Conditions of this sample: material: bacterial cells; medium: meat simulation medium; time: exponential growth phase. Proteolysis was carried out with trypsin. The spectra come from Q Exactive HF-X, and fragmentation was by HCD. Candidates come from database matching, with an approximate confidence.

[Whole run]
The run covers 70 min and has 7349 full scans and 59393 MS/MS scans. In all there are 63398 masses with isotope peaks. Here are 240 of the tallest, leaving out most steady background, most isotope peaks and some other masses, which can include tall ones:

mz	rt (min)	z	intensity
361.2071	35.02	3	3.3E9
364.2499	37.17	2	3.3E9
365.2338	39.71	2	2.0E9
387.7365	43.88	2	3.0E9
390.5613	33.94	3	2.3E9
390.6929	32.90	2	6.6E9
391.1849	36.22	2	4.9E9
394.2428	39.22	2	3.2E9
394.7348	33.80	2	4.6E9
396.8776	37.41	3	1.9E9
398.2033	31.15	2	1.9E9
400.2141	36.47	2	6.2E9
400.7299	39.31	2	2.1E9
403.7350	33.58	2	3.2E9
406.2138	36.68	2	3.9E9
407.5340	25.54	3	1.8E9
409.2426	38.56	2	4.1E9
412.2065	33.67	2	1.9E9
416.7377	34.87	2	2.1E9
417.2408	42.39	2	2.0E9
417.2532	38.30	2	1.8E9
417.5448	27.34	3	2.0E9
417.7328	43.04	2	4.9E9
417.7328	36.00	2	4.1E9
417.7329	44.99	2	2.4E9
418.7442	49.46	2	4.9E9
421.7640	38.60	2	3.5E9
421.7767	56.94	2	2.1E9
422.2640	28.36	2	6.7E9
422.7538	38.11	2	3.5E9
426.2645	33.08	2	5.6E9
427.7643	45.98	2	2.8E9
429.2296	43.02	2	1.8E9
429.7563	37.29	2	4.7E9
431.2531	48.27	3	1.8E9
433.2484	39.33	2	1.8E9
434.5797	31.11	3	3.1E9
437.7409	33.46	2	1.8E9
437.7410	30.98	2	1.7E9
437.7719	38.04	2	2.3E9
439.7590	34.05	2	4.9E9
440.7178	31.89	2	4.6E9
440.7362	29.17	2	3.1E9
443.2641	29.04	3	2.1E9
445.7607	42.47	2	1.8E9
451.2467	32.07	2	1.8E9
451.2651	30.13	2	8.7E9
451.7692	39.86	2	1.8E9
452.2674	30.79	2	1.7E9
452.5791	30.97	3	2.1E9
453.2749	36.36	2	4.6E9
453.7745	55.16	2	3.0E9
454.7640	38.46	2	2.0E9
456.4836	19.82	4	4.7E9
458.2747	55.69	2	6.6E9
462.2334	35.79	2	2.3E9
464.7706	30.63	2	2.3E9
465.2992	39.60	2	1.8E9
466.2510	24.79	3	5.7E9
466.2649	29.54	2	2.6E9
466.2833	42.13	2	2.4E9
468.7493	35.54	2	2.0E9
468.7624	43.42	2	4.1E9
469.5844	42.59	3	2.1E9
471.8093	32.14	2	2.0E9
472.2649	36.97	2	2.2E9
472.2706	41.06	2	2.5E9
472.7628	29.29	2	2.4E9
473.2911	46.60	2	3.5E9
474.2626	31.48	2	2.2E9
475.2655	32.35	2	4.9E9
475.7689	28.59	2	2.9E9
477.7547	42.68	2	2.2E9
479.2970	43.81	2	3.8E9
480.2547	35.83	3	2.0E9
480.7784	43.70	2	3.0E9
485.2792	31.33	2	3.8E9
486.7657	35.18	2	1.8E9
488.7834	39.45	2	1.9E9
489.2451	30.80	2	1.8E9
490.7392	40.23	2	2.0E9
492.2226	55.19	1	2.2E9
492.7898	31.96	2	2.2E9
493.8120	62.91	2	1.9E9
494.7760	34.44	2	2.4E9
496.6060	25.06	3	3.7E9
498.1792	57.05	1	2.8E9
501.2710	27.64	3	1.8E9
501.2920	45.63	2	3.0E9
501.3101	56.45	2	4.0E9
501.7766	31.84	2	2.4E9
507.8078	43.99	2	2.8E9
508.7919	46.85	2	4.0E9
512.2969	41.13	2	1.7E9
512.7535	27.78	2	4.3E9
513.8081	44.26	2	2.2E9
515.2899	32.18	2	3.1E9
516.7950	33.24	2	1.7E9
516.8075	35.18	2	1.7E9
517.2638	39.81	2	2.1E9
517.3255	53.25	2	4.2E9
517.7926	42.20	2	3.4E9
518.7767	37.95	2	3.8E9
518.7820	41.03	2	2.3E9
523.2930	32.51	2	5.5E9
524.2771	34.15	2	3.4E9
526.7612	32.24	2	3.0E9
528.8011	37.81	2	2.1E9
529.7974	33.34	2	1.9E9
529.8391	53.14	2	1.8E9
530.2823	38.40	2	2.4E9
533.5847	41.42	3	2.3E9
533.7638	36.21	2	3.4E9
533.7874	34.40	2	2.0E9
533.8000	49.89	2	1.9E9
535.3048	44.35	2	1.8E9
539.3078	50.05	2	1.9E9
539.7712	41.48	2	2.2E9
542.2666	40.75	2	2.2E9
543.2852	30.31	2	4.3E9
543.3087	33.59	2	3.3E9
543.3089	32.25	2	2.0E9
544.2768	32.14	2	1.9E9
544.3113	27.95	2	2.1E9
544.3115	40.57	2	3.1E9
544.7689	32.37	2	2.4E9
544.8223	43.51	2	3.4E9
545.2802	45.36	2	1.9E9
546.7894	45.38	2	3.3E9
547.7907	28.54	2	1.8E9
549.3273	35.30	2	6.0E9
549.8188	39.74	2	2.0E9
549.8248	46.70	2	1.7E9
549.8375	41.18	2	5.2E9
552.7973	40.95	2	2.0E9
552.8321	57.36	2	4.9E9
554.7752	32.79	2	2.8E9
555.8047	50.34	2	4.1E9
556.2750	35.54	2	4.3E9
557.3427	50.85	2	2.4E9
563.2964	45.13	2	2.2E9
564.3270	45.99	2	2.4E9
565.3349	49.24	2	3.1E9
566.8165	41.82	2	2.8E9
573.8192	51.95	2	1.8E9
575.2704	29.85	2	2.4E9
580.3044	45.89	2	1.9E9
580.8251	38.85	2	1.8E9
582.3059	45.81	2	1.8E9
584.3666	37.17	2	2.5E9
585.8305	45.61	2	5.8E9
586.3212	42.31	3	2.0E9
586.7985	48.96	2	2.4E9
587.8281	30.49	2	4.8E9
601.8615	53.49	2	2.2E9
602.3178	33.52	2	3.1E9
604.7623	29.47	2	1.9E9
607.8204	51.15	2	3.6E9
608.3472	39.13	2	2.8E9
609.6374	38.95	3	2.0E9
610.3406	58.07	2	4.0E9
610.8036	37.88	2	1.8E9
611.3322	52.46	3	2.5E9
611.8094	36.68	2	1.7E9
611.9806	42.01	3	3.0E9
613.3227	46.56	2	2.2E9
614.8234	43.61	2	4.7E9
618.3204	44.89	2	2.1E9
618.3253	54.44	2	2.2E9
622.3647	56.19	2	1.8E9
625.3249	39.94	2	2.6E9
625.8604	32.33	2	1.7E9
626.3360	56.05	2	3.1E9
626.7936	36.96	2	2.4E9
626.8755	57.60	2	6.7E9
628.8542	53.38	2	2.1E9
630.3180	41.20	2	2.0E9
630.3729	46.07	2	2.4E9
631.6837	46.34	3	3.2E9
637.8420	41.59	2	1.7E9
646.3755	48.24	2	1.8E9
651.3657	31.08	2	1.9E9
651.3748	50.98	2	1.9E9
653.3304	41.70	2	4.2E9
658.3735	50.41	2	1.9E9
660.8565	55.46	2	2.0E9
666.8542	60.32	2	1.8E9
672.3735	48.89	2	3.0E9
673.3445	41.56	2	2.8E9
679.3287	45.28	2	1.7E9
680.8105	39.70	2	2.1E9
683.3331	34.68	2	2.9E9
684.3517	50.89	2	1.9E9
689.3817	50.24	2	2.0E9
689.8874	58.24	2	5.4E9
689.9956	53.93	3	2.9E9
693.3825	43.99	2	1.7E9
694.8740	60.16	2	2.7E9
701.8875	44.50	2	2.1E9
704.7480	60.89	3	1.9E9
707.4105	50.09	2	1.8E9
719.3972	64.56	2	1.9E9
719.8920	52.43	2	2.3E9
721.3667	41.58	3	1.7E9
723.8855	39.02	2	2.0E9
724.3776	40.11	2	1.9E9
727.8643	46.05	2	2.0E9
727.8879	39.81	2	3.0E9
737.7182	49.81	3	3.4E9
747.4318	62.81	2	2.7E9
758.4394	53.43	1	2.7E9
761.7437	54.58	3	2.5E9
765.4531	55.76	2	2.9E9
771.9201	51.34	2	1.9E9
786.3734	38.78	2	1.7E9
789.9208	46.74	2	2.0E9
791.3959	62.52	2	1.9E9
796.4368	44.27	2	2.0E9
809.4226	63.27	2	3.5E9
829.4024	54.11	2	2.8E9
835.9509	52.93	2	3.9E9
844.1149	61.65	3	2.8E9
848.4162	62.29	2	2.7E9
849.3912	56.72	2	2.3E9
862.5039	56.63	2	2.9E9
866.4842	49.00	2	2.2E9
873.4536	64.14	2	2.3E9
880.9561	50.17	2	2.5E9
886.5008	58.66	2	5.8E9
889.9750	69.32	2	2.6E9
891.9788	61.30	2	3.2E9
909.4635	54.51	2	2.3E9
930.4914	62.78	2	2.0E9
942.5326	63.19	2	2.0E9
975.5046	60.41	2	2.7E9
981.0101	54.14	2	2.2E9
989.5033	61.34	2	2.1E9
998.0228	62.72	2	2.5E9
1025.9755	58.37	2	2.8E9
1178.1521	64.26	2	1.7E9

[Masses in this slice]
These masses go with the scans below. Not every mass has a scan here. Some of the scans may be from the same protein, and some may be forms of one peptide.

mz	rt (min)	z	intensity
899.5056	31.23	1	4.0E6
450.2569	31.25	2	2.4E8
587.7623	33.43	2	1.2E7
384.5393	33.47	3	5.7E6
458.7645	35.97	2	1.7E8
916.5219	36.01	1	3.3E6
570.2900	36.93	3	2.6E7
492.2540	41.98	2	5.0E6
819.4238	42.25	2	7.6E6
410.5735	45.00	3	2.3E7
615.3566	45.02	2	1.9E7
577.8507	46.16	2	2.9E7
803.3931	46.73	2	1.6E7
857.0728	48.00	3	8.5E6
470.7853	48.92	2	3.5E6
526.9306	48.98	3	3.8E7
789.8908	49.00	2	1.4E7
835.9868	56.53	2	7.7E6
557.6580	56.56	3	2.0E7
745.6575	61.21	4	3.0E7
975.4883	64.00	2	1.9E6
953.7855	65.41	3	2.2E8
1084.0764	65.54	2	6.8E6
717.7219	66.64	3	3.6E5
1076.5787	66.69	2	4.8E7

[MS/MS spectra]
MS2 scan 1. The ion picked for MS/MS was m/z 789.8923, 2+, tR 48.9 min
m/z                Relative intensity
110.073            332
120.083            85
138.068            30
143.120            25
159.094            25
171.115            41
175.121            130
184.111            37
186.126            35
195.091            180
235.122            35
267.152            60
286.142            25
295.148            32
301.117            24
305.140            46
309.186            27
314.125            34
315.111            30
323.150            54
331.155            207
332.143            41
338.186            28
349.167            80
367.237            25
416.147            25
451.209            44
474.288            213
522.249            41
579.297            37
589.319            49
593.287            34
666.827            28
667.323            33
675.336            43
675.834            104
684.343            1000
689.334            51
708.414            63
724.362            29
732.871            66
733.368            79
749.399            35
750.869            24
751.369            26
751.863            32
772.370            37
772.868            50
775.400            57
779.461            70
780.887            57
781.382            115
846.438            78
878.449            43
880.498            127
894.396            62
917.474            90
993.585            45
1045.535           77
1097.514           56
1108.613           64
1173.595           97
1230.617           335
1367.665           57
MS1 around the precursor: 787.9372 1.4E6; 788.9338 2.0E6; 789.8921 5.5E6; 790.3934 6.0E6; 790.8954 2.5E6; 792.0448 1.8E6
Ion assignments:
- Imm-H, 110.07
- Imm-W, 159.09
- y1, 175.12
- a2, 184.11
- int HG, 195.09
- int PH, 235.12
- int HGQ, 323.15
- b3-H2O, 331.16
- b3-NH3, 332.14
- b3, 349.17
- int HGQQ, 451.21
- y3, 474.29
- y4, 589.32
- y11-H2O++, 675.34
- y11-NH3++, 675.83
- y11++, 684.34
- y12-NH3++, 724.36
- y12++, 732.87
- y12++ M+1, 733.37
- y5, 775.40
- p-H2O++, 780.89
- p-NH3++, 781.38
- y6, 846.44
- y7, 917.47
- y8, 1045.54
- y9, 1173.60
- y10, 1230.62
Assignment: NPHGQQAAWDWLR
Certainty: 99%
From: Aminopeptidase (KIJ12_03465, A0A9Q3SUZ0)

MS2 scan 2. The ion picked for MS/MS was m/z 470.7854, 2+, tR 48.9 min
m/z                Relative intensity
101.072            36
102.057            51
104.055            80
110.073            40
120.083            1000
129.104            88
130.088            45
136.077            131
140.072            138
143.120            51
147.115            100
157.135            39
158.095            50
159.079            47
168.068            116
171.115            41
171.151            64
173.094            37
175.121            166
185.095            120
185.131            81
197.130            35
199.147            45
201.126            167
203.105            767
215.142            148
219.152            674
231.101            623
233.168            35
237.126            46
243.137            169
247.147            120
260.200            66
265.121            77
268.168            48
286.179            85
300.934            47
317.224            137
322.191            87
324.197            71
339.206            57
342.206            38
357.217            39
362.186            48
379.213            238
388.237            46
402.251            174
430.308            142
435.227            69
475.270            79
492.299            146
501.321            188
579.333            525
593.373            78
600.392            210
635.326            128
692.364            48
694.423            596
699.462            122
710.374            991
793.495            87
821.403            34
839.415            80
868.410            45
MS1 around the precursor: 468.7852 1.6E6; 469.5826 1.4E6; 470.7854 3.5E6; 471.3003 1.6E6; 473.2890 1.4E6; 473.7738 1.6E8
Ion assignments:
- Imm-F, 120.08
- y1-H2O, 129.10
- y1-NH3, 130.09
- Imm-Y, 136.08
- y1, 147.12
- a2, 219.15
- b2, 247.15
- y2, 260.20
- y3, 317.22
- y6-NH3++, 339.21
- y4, 430.31
- int TYIG, 435.23
- y5, 593.37
- y6, 694.42
- y7, 793.50
Assignment: FVTYIGLK
Certainty: 99%
From: Xanthine/uracil/thiamine/ascorbate permease family protein (C122C_1429, A0ABM9V6F0)

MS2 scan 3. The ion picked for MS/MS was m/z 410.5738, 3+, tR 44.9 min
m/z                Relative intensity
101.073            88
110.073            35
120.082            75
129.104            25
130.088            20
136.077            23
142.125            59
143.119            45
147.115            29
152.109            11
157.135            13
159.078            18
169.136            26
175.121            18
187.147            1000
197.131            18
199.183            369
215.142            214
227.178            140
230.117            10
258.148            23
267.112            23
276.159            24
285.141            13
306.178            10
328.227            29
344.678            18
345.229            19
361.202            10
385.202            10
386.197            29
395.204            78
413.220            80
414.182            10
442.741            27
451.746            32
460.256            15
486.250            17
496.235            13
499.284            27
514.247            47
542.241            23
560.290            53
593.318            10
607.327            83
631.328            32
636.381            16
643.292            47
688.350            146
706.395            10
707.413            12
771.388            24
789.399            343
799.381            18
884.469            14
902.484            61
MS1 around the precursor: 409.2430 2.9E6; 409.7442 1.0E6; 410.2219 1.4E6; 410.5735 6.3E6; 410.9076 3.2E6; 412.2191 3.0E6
Ion assignments:
- Imm-H, 110.07
- Imm-F, 120.08
- y1-H2O, 129.10
- y1-NH3, 130.09
- y1, 147.12
- int TG, 159.08
- a2, 187.15
- b2-H2O, 197.13
- int IL-CO, 199.18
- b2, 215.14
- int IL, 227.18
- int TGA, 230.12
- y2-H2O, 258.15
- int HE, 267.11
- y2, 276.16
- int FH, 285.14
- b3, 328.23
- y6++, 344.68
- y7-H2O++, 386.20
- y7++, 395.20
- y3, 413.22
- int FHE, 414.18
- y8-H2O++, 442.74
- y8++, 451.75
- y9-H2O++, 499.28
- y4, 560.29
- y5, 631.33
- y6, 688.35
- y7-H2O, 771.39
- y7, 789.40
- y8-H2O, 884.47
- y8, 902.48
Assignment: TILLTGAFHEK
Certainty: 99%
From: Nitroreductase family protein (C122C_0548, A0A9Q3XVZ4)

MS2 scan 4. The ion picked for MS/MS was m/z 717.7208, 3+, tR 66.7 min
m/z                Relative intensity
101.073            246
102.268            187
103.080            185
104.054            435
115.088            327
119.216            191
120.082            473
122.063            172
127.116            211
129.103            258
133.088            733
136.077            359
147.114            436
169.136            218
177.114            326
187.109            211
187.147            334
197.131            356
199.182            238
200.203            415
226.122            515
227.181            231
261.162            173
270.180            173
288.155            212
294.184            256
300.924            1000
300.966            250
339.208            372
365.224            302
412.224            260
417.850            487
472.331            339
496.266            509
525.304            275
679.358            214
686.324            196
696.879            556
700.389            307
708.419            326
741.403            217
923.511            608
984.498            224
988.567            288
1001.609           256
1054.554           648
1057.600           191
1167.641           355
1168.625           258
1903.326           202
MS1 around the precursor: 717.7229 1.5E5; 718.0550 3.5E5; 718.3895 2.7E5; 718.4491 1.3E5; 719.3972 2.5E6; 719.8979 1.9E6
Ion assignments:
- Imm-Q, 101.07
- Imm-M, 104.05
- a2, 115.09
- Imm-F, 120.08
- y1-H2O, 129.10
- y1, 147.11
- y2, 294.18
- b4-H2O, 339.21
- y3, 365.22
- y4, 496.27
- b6-H2O, 525.30
- y12++, 696.88
- y6, 708.42
- y8, 923.51
- y9, 1054.55
- y10, 1167.64
Assignment: AAITSVTDPQLMSQLVMAFK
Certainty: 90%
From: Aminopeptidase (KIJ12_03465, A0A9Q3SUZ0)

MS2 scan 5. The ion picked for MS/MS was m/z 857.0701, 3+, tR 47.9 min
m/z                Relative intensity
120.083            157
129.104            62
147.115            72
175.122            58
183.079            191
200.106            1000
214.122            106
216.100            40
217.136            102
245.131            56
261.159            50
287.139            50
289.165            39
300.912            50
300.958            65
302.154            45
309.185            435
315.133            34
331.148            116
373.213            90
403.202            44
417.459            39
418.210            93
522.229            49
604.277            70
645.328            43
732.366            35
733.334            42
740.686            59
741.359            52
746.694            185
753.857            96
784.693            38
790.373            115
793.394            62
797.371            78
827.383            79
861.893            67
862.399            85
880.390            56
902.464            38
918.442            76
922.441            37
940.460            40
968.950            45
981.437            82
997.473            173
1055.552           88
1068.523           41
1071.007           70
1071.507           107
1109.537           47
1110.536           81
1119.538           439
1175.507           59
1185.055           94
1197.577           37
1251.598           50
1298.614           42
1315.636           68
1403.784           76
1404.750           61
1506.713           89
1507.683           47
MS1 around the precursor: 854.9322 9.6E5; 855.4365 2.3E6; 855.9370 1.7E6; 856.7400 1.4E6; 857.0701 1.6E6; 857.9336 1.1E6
Ion assignments:
- Imm-F, 120.08
- y1, 175.12
- b2-NH3, 183.08
- b2, 200.11
- int PF-CO, 217.14
- int PF, 245.13
- y2, 289.17
- int PFG, 302.15
- b3, 331.15
- int PFGT, 403.20
- y3, 418.21
- y5, 604.28
- int PFGTIE, 645.33
- y20+++, 746.69
- y13++, 753.86
- y21+++, 790.37
- y14++, 797.37
- y15++, 861.89
- y15++ M+1, 862.40
- y7, 880.39
- b17++, 918.44
- y8, 981.44
- y18++, 997.47
- y19++, 1071.01
- y19++ M+1, 1071.51
- y9, 1109.54
- y20-H2O++, 1110.54
- y20++, 1119.54
- y21++, 1185.06
- y13, 1506.71
Assignment: AQMPFGTIESPANDKTFEADENR selected as M+1
Certainty: 99%
From: Nitroreductase family protein (C122C_0548, A0A9Q3XVZ4)

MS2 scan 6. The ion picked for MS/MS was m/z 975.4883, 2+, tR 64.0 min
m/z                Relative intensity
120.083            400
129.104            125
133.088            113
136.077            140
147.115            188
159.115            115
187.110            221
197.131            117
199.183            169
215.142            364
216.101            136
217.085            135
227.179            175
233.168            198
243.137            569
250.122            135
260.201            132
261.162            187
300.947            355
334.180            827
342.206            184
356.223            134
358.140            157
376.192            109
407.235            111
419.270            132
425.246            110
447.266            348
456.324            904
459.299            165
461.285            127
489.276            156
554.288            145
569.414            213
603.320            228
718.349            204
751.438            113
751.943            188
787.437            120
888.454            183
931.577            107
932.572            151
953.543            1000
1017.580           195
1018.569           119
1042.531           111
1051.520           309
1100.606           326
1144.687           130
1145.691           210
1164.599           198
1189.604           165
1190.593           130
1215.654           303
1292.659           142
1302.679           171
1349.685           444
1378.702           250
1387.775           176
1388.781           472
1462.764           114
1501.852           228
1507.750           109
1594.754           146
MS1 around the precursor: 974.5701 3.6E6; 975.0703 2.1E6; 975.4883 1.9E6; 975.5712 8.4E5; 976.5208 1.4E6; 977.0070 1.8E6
Ion assignments:
- Imm-F, 120.08
- Imm-Y, 136.08
- a2, 250.12
- y8, 1042.53
- y9, 1189.60
- y10, 1302.68
- b14-H2O, 1594.75
Assignment: NYGNQALFDTLFLN(deam)YR
Certainty: 30%
From: Aminopeptidase (KIJ12_03465, A0A9Q3SUZ0), if the peptide is right

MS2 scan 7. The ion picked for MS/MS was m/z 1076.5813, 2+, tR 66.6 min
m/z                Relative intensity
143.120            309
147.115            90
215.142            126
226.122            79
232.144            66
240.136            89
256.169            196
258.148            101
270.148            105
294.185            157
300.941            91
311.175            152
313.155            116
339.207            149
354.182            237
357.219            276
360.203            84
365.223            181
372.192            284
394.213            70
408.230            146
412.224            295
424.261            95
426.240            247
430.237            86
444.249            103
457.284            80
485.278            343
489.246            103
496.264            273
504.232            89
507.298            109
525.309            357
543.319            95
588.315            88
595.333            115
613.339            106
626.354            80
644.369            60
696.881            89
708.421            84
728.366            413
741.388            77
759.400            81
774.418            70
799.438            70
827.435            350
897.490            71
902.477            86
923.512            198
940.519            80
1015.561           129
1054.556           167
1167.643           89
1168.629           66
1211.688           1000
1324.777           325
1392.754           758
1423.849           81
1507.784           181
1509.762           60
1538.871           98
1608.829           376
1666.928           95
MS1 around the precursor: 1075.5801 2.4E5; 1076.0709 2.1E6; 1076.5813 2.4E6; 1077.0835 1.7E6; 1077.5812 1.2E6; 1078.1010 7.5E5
Ion assignments:
- y1, 147.12
- int IT, 215.14
- int PQ, 226.12
- b3, 256.17
- y2, 294.19
- b4-H2O, 339.21
- b4, 357.22
- y3, 365.22
- b5-H2O, 426.24
- b5, 444.25
- y4, 496.26
- b6-H2O, 525.31
- b6, 543.32
- y5, 595.33
- b7-H2O, 626.35
- b7, 644.37
- y12++, 696.88
- y6, 708.42
- b8-H2O, 741.39
- b8, 759.40
- y8, 923.51
- y9, 1054.56
- y10, 1167.64
- y12, 1392.75
- y13, 1507.78
- y14, 1608.83
Assignment: AAITSVTDPQLMSQLVMAFK selected as M+1
Certainty: 99%
From: Aminopeptidase (KIJ12_03465, A0A9Q3SUZ0)

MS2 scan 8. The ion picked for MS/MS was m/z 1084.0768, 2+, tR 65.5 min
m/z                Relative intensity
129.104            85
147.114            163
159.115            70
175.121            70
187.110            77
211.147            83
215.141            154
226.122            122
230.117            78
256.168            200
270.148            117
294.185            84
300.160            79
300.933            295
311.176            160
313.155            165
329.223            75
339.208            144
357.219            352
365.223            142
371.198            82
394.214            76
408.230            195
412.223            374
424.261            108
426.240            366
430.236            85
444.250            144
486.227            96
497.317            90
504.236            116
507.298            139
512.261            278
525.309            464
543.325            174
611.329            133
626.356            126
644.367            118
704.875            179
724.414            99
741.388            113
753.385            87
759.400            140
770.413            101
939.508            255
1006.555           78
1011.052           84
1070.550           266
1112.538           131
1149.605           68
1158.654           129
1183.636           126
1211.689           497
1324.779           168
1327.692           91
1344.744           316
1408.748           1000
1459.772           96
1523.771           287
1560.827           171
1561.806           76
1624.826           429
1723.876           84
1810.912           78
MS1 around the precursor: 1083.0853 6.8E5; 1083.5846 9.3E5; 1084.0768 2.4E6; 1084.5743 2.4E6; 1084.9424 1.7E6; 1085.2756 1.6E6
Against scan 4, this peptide measures about 16.00 Da heavier. Shared peaks include scan 4's y1, y2 and y3. Moved by the same mass: that scan's y4 to 512.26, y6 to 724.41, y8 to 939.51, y9 to 1070.55, y10 to 1183.64.
Ion assignments:
- y1-H2O, 129.10
- y1, 147.11
- int SV-CO, 159.12
- int SV, 187.11
- int IT, 215.14
- int PQ, 226.12
- b3, 256.17
- y2, 294.19
- a4, 329.22
- b4-H2O, 339.21
- b4, 357.22
- y3, 365.22
- b5-H2O, 426.24
- b5, 444.25
- y4, 512.26
- b6-H2O, 525.31
- b6, 543.33
- y5, 611.33
- b7-H2O, 626.36
- b7, 644.37
- y12++, 704.88
- y6, 724.41
- b8-H2O, 741.39
- y13-H2O++, 753.39
- b8, 759.40
- y8, 939.51
- y9-CH4SO, 1006.56
- y9, 1070.55
- y10, 1183.64
- y12-CH4SO, 1344.74
- y12, 1408.75
- y13-CH4SO, 1459.77
- y13, 1523.77
- y14-CH4SO, 1560.83
- y14, 1624.83
Assignment: AAITSVTDPQLMSQLVM(ox)AFK
Certainty: 99%
From: Aminopeptidase (KIJ12_03465, A0A9Q3SUZ0)

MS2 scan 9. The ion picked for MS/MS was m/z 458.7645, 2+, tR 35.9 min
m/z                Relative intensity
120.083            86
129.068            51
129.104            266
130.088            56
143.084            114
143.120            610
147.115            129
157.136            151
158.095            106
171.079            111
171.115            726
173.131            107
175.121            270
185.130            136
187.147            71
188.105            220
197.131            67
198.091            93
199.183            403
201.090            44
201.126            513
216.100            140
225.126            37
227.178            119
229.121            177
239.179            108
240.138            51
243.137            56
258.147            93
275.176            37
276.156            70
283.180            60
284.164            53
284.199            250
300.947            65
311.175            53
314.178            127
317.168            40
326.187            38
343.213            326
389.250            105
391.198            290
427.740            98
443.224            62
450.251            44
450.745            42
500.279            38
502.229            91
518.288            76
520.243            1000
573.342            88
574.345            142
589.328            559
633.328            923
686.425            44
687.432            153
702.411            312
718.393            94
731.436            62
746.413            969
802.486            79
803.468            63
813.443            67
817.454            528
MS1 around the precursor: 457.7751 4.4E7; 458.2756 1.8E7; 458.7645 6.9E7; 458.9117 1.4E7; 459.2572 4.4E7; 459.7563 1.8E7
Ion assignments:
- a2, 143.12
- int AL-CO, 157.14
- y1-NH3, 158.10
- b2, 171.12
- y1, 175.12
- int AL, 185.13
- int LI-CO, 199.18
- int IE-H2O, 225.13
- int LI, 227.18
- int IE, 243.14
- b3, 284.20
- y5++, 317.17
- y3, 391.20
- p-NH3++, 450.25
- y4-H2O, 502.23
- y4, 520.24
- y5, 633.33
- y6, 746.41
- y7, 817.45
Assignment: VALIESER
Certainty: 99%
From: Aminopeptidase (KIJ12_03465, A0A9Q3SUZ0)

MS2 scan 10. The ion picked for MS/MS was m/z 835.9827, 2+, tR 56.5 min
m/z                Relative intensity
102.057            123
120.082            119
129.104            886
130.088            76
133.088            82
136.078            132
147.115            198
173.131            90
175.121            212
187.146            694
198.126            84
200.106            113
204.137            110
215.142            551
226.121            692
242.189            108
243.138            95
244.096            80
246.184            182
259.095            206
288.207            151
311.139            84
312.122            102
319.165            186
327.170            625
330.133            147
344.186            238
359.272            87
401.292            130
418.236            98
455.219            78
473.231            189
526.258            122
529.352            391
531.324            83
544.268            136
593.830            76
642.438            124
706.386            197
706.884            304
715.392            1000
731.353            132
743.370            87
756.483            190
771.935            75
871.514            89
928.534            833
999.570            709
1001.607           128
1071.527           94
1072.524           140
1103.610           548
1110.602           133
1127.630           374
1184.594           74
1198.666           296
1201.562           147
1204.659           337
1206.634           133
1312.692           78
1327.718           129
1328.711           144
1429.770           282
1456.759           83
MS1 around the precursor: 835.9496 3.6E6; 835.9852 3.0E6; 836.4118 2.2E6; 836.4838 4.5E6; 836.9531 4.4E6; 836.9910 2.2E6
Ion assignments:
- Imm-E, 102.06
- Imm-F, 120.08
- y1-H2O, 129.10
- y1-NH3, 130.09
- y1, 147.12
- b2, 242.19
- y2, 246.18
- int PQT, 327.17
- y3, 359.27
- y10-H2O++, 593.83
- y12-H2O++, 706.39
- y12-NH3++, 706.88
- y12++, 715.39
- y13++, 771.94
- y9, 1103.61
- y10, 1204.66
- b11, 1312.69
- y12, 1429.77
Assignment: KIPQTPEEIFEIVK
Certainty: 99%
From: Nitroreductase family protein (C122C_0548, A0A9Q3XVZ4)
Further peaks fit a co-eluting peptide: TLEEAQAGDNIGALLR, charge 2, m/z 835.95; its peaks: y1 175.12, b2 215.14, y2 288.21, b3 344.19, y3 401.29, b4 473.23, y5 529.35, b5 544.27, y6 642.44, b7 743.37, y7 756.48, y8 871.51, y9 928.53, y10 999.57, y11 1127.63, y12 1198.67, y13 1327.72, y14 1456.76

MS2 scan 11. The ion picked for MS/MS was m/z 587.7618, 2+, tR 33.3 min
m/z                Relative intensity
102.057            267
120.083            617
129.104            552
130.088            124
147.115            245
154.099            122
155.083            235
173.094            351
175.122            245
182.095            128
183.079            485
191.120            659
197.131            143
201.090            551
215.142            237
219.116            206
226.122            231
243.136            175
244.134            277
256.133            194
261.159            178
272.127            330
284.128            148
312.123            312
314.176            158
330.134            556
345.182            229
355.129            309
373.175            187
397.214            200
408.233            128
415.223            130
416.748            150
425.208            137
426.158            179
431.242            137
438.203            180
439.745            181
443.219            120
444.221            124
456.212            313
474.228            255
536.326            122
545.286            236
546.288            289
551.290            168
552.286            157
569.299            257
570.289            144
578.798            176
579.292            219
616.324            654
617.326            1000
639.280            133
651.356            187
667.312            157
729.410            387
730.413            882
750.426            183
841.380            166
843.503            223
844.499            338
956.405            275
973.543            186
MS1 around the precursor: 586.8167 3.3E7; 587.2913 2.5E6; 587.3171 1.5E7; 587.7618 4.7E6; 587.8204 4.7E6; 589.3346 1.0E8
Ion assignments:
- Imm-F, 120.08
- y1-H2O, 129.10
- y1-NH3, 130.09
- y1, 147.12
- a2, 191.12
- b2, 219.12
- y5, 552.29
- y6, 667.31
- y8, 841.38
- y9, 956.41
Assignment: AFDSSN(deam)GFNSK
Certainty: 80%
From: Xanthine/uracil/thiamine/ascorbate permease family protein (C122C_1429, A0ABM9V6F0), if the peptide is right

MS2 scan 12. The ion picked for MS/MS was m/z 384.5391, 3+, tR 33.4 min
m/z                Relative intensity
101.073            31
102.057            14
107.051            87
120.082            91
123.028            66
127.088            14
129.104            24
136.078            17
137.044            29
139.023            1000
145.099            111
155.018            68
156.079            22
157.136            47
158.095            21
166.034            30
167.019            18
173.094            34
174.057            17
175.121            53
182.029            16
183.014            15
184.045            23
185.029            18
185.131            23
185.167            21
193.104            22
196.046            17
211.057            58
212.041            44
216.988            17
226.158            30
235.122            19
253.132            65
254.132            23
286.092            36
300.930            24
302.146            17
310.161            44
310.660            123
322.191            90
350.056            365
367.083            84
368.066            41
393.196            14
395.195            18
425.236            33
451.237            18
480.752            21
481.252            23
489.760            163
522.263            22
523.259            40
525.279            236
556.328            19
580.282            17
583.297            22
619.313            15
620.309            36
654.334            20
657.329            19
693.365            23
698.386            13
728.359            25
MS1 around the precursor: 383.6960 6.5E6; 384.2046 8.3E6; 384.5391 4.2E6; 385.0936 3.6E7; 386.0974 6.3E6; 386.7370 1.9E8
Ion assignments:
- Imm-E, 102.06
- Imm-F, 120.08
- a2, 145.10
- y1-NH3, 158.10
- b2, 173.09
- y1, 175.12
- y2, 322.19
- y6++, 425.24
- y3, 451.24
- y7-H2O++, 480.75
- y7-H2O++ M+1, 481.25
- y7++, 489.76
- y8++, 525.28
- y4, 580.28
- y5, 693.37
Assignment: TAERLEEFR selected as M+1
Certainty: 99%
From: Aminopeptidase (KIJ12_03465, A0A9Q3SUZ0)

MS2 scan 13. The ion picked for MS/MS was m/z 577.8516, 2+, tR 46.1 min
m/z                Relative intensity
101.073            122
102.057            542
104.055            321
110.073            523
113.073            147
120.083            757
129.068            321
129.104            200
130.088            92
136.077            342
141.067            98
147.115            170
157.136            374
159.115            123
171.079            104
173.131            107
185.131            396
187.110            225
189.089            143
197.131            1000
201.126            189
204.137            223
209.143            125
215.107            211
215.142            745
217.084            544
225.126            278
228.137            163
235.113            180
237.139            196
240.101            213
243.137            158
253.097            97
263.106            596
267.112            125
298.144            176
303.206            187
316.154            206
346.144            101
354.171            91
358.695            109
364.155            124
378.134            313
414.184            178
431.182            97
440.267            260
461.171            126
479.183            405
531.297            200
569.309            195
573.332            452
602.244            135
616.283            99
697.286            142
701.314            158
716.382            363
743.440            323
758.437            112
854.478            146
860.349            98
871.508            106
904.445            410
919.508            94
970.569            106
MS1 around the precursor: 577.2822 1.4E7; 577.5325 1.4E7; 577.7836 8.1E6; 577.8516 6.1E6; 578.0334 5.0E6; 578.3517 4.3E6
Ion assignments:
- Imm-Q, 101.07
- Imm-E, 102.06
- y1-H2O, 129.10
- y1-NH3, 130.09
- y1, 147.12
- a2, 157.14
- b2, 185.13
- y5, 573.33
- y7, 743.44
- y8-NH3, 854.48
- y8, 871.51
- y9, 970.57
Assignment: AIVQGIPSELK
Certainty: 75%
From: Xanthine/uracil/thiamine/ascorbate permease family protein (C122C_1429, A0ABM9V6F0), if the peptide is right
Further peaks fit a co-eluting peptide: ELEQTYDHVTSVGMFEHVGK, charge 4, m/z 577.28; its peaks: y2 204.14, b2 243.14, y3 303.21, y4 440.27, y5 569.31, y6 716.38, y8 904.45

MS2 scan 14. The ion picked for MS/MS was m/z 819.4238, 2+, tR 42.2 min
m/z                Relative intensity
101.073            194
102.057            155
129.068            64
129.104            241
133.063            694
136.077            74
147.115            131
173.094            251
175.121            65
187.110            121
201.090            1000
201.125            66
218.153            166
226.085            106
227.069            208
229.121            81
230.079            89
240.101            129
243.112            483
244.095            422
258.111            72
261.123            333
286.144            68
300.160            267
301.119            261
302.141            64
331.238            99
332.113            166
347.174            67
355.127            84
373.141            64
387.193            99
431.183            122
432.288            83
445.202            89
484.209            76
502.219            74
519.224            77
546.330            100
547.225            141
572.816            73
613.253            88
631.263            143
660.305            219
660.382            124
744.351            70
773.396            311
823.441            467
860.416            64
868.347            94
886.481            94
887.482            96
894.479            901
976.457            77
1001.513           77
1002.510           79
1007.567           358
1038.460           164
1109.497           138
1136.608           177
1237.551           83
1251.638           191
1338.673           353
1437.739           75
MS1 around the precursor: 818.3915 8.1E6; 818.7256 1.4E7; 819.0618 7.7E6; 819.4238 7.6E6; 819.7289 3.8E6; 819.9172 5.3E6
Ion assignments:
- Imm-E, 102.06
- y1-H2O, 129.10
- Imm-Y, 136.08
- y1, 147.12
- a2, 173.09
- int VS, 187.11
- b2, 201.09
- y2-NH3, 201.13
- y2, 218.15
- int EV, 229.12
- b3, 300.16
- int VSD, 302.14
- y3, 331.24
- int SDE, 332.11
- b4, 387.19
- int EVSD, 431.18
- y4, 432.29
- int SDEI, 445.20
- b5-H2O, 484.21
- b5, 502.22
- y5, 546.33
- b6-H2O, 613.25
- b6, 631.26
- y6, 660.38
- b7, 744.35
- y7, 823.44
- y8, 894.48
- y9, 1007.57
- y10, 1136.61
- y11, 1251.64
- y12, 1338.67
- y13, 1437.74
Assignment: AEVSDEIAYNNTLAK
Certainty: 90%
From: Nitroreductase family protein (C122C_0548, A0A9Q3XVZ4)

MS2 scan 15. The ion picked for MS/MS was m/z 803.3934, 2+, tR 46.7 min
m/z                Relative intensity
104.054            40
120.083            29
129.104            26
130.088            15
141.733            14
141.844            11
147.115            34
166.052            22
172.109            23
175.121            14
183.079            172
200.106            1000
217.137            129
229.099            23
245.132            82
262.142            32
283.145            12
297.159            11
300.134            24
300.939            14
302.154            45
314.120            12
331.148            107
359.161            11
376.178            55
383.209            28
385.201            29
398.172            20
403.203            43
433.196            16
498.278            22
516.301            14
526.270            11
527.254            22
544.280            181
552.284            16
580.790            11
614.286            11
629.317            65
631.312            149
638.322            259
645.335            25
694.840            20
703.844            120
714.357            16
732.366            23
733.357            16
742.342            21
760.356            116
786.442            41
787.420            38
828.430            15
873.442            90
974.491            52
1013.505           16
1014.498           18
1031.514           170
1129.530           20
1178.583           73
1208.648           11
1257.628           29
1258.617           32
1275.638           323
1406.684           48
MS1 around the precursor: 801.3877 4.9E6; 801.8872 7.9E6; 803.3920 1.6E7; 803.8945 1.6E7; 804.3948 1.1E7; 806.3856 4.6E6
Ion assignments:
- Imm-M, 104.05
- Imm-F, 120.08
- y1-H2O, 129.10
- y1-NH3, 130.09
- y1, 147.12
- a2, 172.11
- b2-NH3, 183.08
- b2, 200.11
- int PF-CO, 217.14
- int PF, 245.13
- y2, 262.14
- int PAN, 283.15
- int PFG, 302.15
- b3-NH3, 314.12
- b3, 331.15
- y3-NH3, 359.16
- int PAND, 398.17
- int PFGT, 403.20
- int MPFG, 433.20
- y5-H2O, 526.27
- y5-NH3, 527.25
- y5, 544.28
- y11-H2O++, 580.79
- b6-H2O, 614.29
- y12-H2O++, 629.32
- y6, 631.31
- y12++, 638.32
- int PFGTIE, 645.34
- y13-H2O++, 694.84
- y13++, 703.84
- y7-H2O, 742.34
- y7, 760.36
- y8, 873.44
- y9, 974.49
- y10-H2O, 1013.51
- y10, 1031.51
- y11, 1178.58
- y12-H2O, 1257.63
- y12-NH3, 1258.62
- y12, 1275.64
- y13, 1406.68
Assignment: AQMPFGTIESPANDK
Certainty: 99%
From: Nitroreductase family protein (C122C_0548, A0A9Q3XVZ4)

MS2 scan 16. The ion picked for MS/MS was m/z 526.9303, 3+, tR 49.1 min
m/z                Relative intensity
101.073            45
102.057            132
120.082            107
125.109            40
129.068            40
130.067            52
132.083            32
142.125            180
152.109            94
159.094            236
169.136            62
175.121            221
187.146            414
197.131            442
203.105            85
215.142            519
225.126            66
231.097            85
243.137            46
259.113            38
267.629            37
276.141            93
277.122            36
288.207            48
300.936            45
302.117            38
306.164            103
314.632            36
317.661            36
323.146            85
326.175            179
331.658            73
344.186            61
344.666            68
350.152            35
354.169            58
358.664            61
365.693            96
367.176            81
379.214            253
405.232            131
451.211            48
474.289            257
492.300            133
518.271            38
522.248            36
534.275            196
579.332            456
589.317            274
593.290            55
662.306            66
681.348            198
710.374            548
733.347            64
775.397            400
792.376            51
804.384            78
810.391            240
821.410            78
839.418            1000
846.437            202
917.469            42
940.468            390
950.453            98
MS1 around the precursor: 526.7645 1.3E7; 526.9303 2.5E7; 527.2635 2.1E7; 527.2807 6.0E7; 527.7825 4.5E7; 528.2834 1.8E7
Same neutral mass as scan 1, in a different charge state and at about the same time. Shared peaks include that scan's y1, y3, y4, y5, y6 and y7.
Ion assignments:
- Imm-Q, 101.07
- Imm-W, 159.09
- y1, 175.12
- b5-NH3++, 259.11
- b5++, 267.63
- y2, 288.21
- b6-NH3++, 323.15
- b6++, 331.66
- b7-NH3++, 358.66
- b7++, 367.18
- int HGQQ, 451.21
- y3, 474.29
- y4, 589.32
- b6, 662.31
- b7, 733.35
- y5, 775.40
- b8, 804.38
- y6, 846.44
- y7, 917.47
Assignment: NPHGQQAAWDWLR
Certainty: 99%
From: Aminopeptidase (KIJ12_03465, A0A9Q3SUZ0)
Further peaks fit a co-eluting peptide: LTEMSLGFR, charge 2, m/z 527.28; its peaks: b2 215.14, b3 344.19, y3 379.21, y4 492.30, y5 579.33, y6 710.37, y7 839.42, y8 940.47

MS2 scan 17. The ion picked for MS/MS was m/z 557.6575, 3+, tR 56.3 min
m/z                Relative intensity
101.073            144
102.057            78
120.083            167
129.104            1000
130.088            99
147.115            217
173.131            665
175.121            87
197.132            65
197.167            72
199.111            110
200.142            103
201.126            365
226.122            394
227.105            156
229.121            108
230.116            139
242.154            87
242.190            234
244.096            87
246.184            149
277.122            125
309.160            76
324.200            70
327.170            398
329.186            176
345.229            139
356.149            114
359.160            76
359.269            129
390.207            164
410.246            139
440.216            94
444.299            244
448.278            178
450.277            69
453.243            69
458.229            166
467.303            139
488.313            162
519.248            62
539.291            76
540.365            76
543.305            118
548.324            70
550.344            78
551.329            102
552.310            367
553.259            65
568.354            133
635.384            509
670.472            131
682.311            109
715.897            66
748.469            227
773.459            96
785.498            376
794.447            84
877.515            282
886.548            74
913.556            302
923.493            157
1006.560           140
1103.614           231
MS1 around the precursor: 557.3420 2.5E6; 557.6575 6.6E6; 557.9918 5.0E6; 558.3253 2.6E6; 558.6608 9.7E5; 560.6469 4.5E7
Same neutral mass as scan 10, in a different charge state and at about the same time. Recurring here: that scan's b2, y1, y2, y3 and y9.
Ion assignments:
- Imm-Q, 101.07
- Imm-E, 102.06
- Imm-F, 120.08
- y1-H2O, 129.10
- y1-NH3, 130.09
- y1, 147.12
- b2, 242.19
- y2, 246.18
- int PQT-H2O, 309.16
- b6-H2O++, 324.20
- int PQT, 327.17
- int PEE, 356.15
- y3, 359.27
- int EIF, 390.21
- b4-NH3, 450.28
- b8-H2O++, 453.24
- b4, 467.30
- y4, 488.31
- int EEIF, 519.25
- y9-H2O++, 543.31
- b5-H2O, 550.34
- b5-NH3, 551.33
- y9++, 552.31
- b5, 568.35
- y5, 635.38
- int PQTPEE, 682.31
- y6, 748.47
- b7, 794.45
- y7, 877.52
- b8, 923.49
- y8, 1006.56
- y9, 1103.61
Assignment: KIPQTPEEIFEIVK
Certainty: 99%
From: Nitroreductase family protein (C122C_0548, A0A9Q3XVZ4)
Further peaks fit a co-eluting peptide: SLQDLIVAVR, charge 2, m/z 557.34; its peaks: y1 175.12, b2 201.13, b3 329.19, y3 345.23, y4 444.30, y6 670.47, y7 785.50, y8 913.56

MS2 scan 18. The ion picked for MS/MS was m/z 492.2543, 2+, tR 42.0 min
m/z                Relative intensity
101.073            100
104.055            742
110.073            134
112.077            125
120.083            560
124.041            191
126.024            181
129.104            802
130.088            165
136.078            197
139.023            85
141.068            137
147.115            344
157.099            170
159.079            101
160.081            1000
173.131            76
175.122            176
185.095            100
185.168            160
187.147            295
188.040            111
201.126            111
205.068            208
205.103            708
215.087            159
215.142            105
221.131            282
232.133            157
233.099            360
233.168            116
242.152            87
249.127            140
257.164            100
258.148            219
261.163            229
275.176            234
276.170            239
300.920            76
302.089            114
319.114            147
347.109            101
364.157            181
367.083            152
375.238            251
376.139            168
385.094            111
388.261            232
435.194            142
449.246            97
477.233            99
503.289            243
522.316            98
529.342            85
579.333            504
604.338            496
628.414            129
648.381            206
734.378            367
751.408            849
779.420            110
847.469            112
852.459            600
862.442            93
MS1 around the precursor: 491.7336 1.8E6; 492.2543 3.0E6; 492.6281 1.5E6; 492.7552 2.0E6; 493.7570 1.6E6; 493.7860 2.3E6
Ion assignments:
- Imm-Q, 101.07
- Imm-M, 104.06
- Imm-F, 120.08
- y1-H2O, 129.10
- y1-NH3, 130.09
- y1, 147.12
- a2, 205.10
- b2-H2O, 215.09
- int TF-CO, 221.13
- b2, 233.10
- int LQ, 242.15
- int TF, 249.13
- y2-H2O, 257.16
- y2-NH3, 258.15
- y2, 275.18
- int FTD, 364.16
- y3, 388.26
- y4, 503.29
- y5, 604.34
- y6-NH3, 734.38
- y6, 751.41
- y7, 852.46
Assignment: MTFTDLQK
Certainty: 99%
From: Nitroreductase family protein (C122C_0548, A0A9Q3XVZ4)

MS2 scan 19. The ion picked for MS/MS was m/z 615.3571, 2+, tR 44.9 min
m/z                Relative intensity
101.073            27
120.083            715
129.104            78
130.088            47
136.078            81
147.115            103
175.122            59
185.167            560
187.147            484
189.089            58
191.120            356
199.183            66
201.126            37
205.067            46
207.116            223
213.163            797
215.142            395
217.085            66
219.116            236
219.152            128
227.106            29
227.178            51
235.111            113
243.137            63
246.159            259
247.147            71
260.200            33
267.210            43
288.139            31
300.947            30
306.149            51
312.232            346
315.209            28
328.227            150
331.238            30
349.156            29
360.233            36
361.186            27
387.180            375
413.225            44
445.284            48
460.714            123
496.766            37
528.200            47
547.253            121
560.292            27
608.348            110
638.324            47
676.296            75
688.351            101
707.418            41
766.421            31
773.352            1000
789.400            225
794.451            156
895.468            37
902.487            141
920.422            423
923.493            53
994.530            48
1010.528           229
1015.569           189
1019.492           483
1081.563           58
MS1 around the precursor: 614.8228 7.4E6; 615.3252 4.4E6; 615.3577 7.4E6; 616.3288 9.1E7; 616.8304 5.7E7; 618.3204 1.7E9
Same neutral mass as scan 3, in a different charge state and at about the same time. Shared peaks include scan 3's b2, b3, y1, y4, y6, y7 and y8.
Ion assignments:
- Imm-F, 120.08
- y1-H2O, 129.10
- y1-NH3, 130.09
- y1, 147.12
- a2, 187.15
- b2, 215.14
- b3, 328.23
- y4, 560.29
- y6, 688.35
- y7, 789.40
- y8, 902.49
- y9, 1015.57
Assignment: TILLTGAFHEK
Certainty: 99%
From: Nitroreductase family protein (C122C_0548, A0A9Q3XVZ4)
Further peaks fit a co-eluting peptide: FASESVYNAIK, charge 2, m/z 614.82; its peaks: b2 219.12, y2 260.20, b3 306.15, y3 331.24, y4 445.28, y5 608.35, y6 707.42, y7 794.45, y8 923.49, y9 1010.53, y10 1081.56

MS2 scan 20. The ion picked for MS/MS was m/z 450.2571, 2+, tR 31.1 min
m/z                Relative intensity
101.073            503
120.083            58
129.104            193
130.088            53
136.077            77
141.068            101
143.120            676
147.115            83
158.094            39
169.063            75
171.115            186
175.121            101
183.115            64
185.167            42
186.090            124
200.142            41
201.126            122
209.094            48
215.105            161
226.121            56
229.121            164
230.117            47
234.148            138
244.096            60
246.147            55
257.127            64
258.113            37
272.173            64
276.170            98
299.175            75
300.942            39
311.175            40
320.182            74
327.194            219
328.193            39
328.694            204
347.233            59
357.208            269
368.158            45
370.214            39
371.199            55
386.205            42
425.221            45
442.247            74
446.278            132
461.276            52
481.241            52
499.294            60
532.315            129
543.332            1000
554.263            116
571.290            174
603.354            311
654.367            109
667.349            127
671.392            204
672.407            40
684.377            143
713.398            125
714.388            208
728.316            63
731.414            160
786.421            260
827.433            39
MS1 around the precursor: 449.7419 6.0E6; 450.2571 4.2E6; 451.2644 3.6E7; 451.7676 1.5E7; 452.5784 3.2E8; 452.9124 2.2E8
Ion assignments:
- Imm-Q, 101.07
- y1-NH3, 158.09
- y1, 175.12
- a2, 201.13
- b2, 229.12
- y2, 276.17
- y6-H2O++, 327.19
- y4, 446.28
- y5, 543.33
- y6-NH3, 654.37
- y6, 671.39
- y7, 786.42
Assignment: IDQPGLTR
Certainty: 99%
From: Aminopeptidase (KIJ12_03465, A0A9Q3SUZ0)

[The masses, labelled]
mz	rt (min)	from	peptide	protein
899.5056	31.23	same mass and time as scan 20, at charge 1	IDQPGLTR	Aminopeptidase (A0A9Q3SUZ0)
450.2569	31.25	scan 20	IDQPGLTR	Aminopeptidase (A0A9Q3SUZ0)
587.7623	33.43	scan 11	AFDSSN(deam)GFNSK (uncertain)	Xanthine/uracil/thiamine/ascorbate permease family protein (A0ABM9V6F0), if the peptide is right
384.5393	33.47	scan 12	TAERLEEFR selected as M+1	Aminopeptidase (A0A9Q3SUZ0)
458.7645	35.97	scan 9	VALIESER	Aminopeptidase (A0A9Q3SUZ0)
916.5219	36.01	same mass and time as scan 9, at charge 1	VALIESER	Aminopeptidase (A0A9Q3SUZ0)
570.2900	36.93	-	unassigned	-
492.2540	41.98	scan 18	MTFTDLQK	Nitroreductase family protein (A0A9Q3XVZ4)
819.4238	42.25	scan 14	AEVSDEIAYNNTLAK	Nitroreductase family protein (A0A9Q3XVZ4)
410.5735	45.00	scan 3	TILLTGAFHEK	Nitroreductase family protein (A0A9Q3XVZ4)
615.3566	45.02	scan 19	TILLTGAFHEK	Nitroreductase family protein (A0A9Q3XVZ4)
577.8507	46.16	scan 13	AIVQGIPSELK (uncertain)	Xanthine/uracil/thiamine/ascorbate permease family protein (A0ABM9V6F0), if the peptide is right
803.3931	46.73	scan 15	AQMPFGTIESPANDK	Nitroreductase family protein (A0A9Q3XVZ4)
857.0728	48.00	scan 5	AQMPFGTIESPANDKTFEADENR selected as M+1	Nitroreductase family protein (A0A9Q3XVZ4)
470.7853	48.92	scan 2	FVTYIGLK	Xanthine/uracil/thiamine/ascorbate permease family protein (A0ABM9V6F0)
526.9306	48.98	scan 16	NPHGQQAAWDWLR	Aminopeptidase (A0A9Q3SUZ0)
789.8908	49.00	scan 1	NPHGQQAAWDWLR	Aminopeptidase (A0A9Q3SUZ0)
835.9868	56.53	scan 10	KIPQTPEEIFEIVK	Nitroreductase family protein (A0A9Q3XVZ4)
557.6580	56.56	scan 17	KIPQTPEEIFEIVK	Nitroreductase family protein (A0A9Q3XVZ4)
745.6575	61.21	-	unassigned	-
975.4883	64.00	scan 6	NYGNQALFDTLFLN(deam)YR (only a guess)	Aminopeptidase (A0A9Q3SUZ0), if the peptide is right
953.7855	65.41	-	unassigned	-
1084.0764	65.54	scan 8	AAITSVTDPQLMSQLVM(ox)AFK	Aminopeptidase (A0A9Q3SUZ0)
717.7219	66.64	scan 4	AAITSVTDPQLMSQLVMAFK	Aminopeptidase (A0A9Q3SUZ0)
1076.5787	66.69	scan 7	AAITSVTDPQLMSQLVMAFK selected as M+1	Aminopeptidase (A0A9Q3SUZ0)

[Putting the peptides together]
- Scans 1, 4, 7, 8, 9, 12, 16 and 20: 5 peptides of Aminopeptidase (KIJ12_03465, A0A9Q3SUZ0). These scans cover residues 710-729, 749-761, 790-798, 805-812 and 825-832 of its 843 residues. Scan 6 may belong here too.
- Scans 3, 5, 10, 14, 15, 17, 18 and 19: 6 peptides of Nitroreductase family protein (C122C_0548, A0A9Q3XVZ4). These scans cover residues 1-8, 19-32, 49-59, 70-84 and 172-194 of its 200 residues.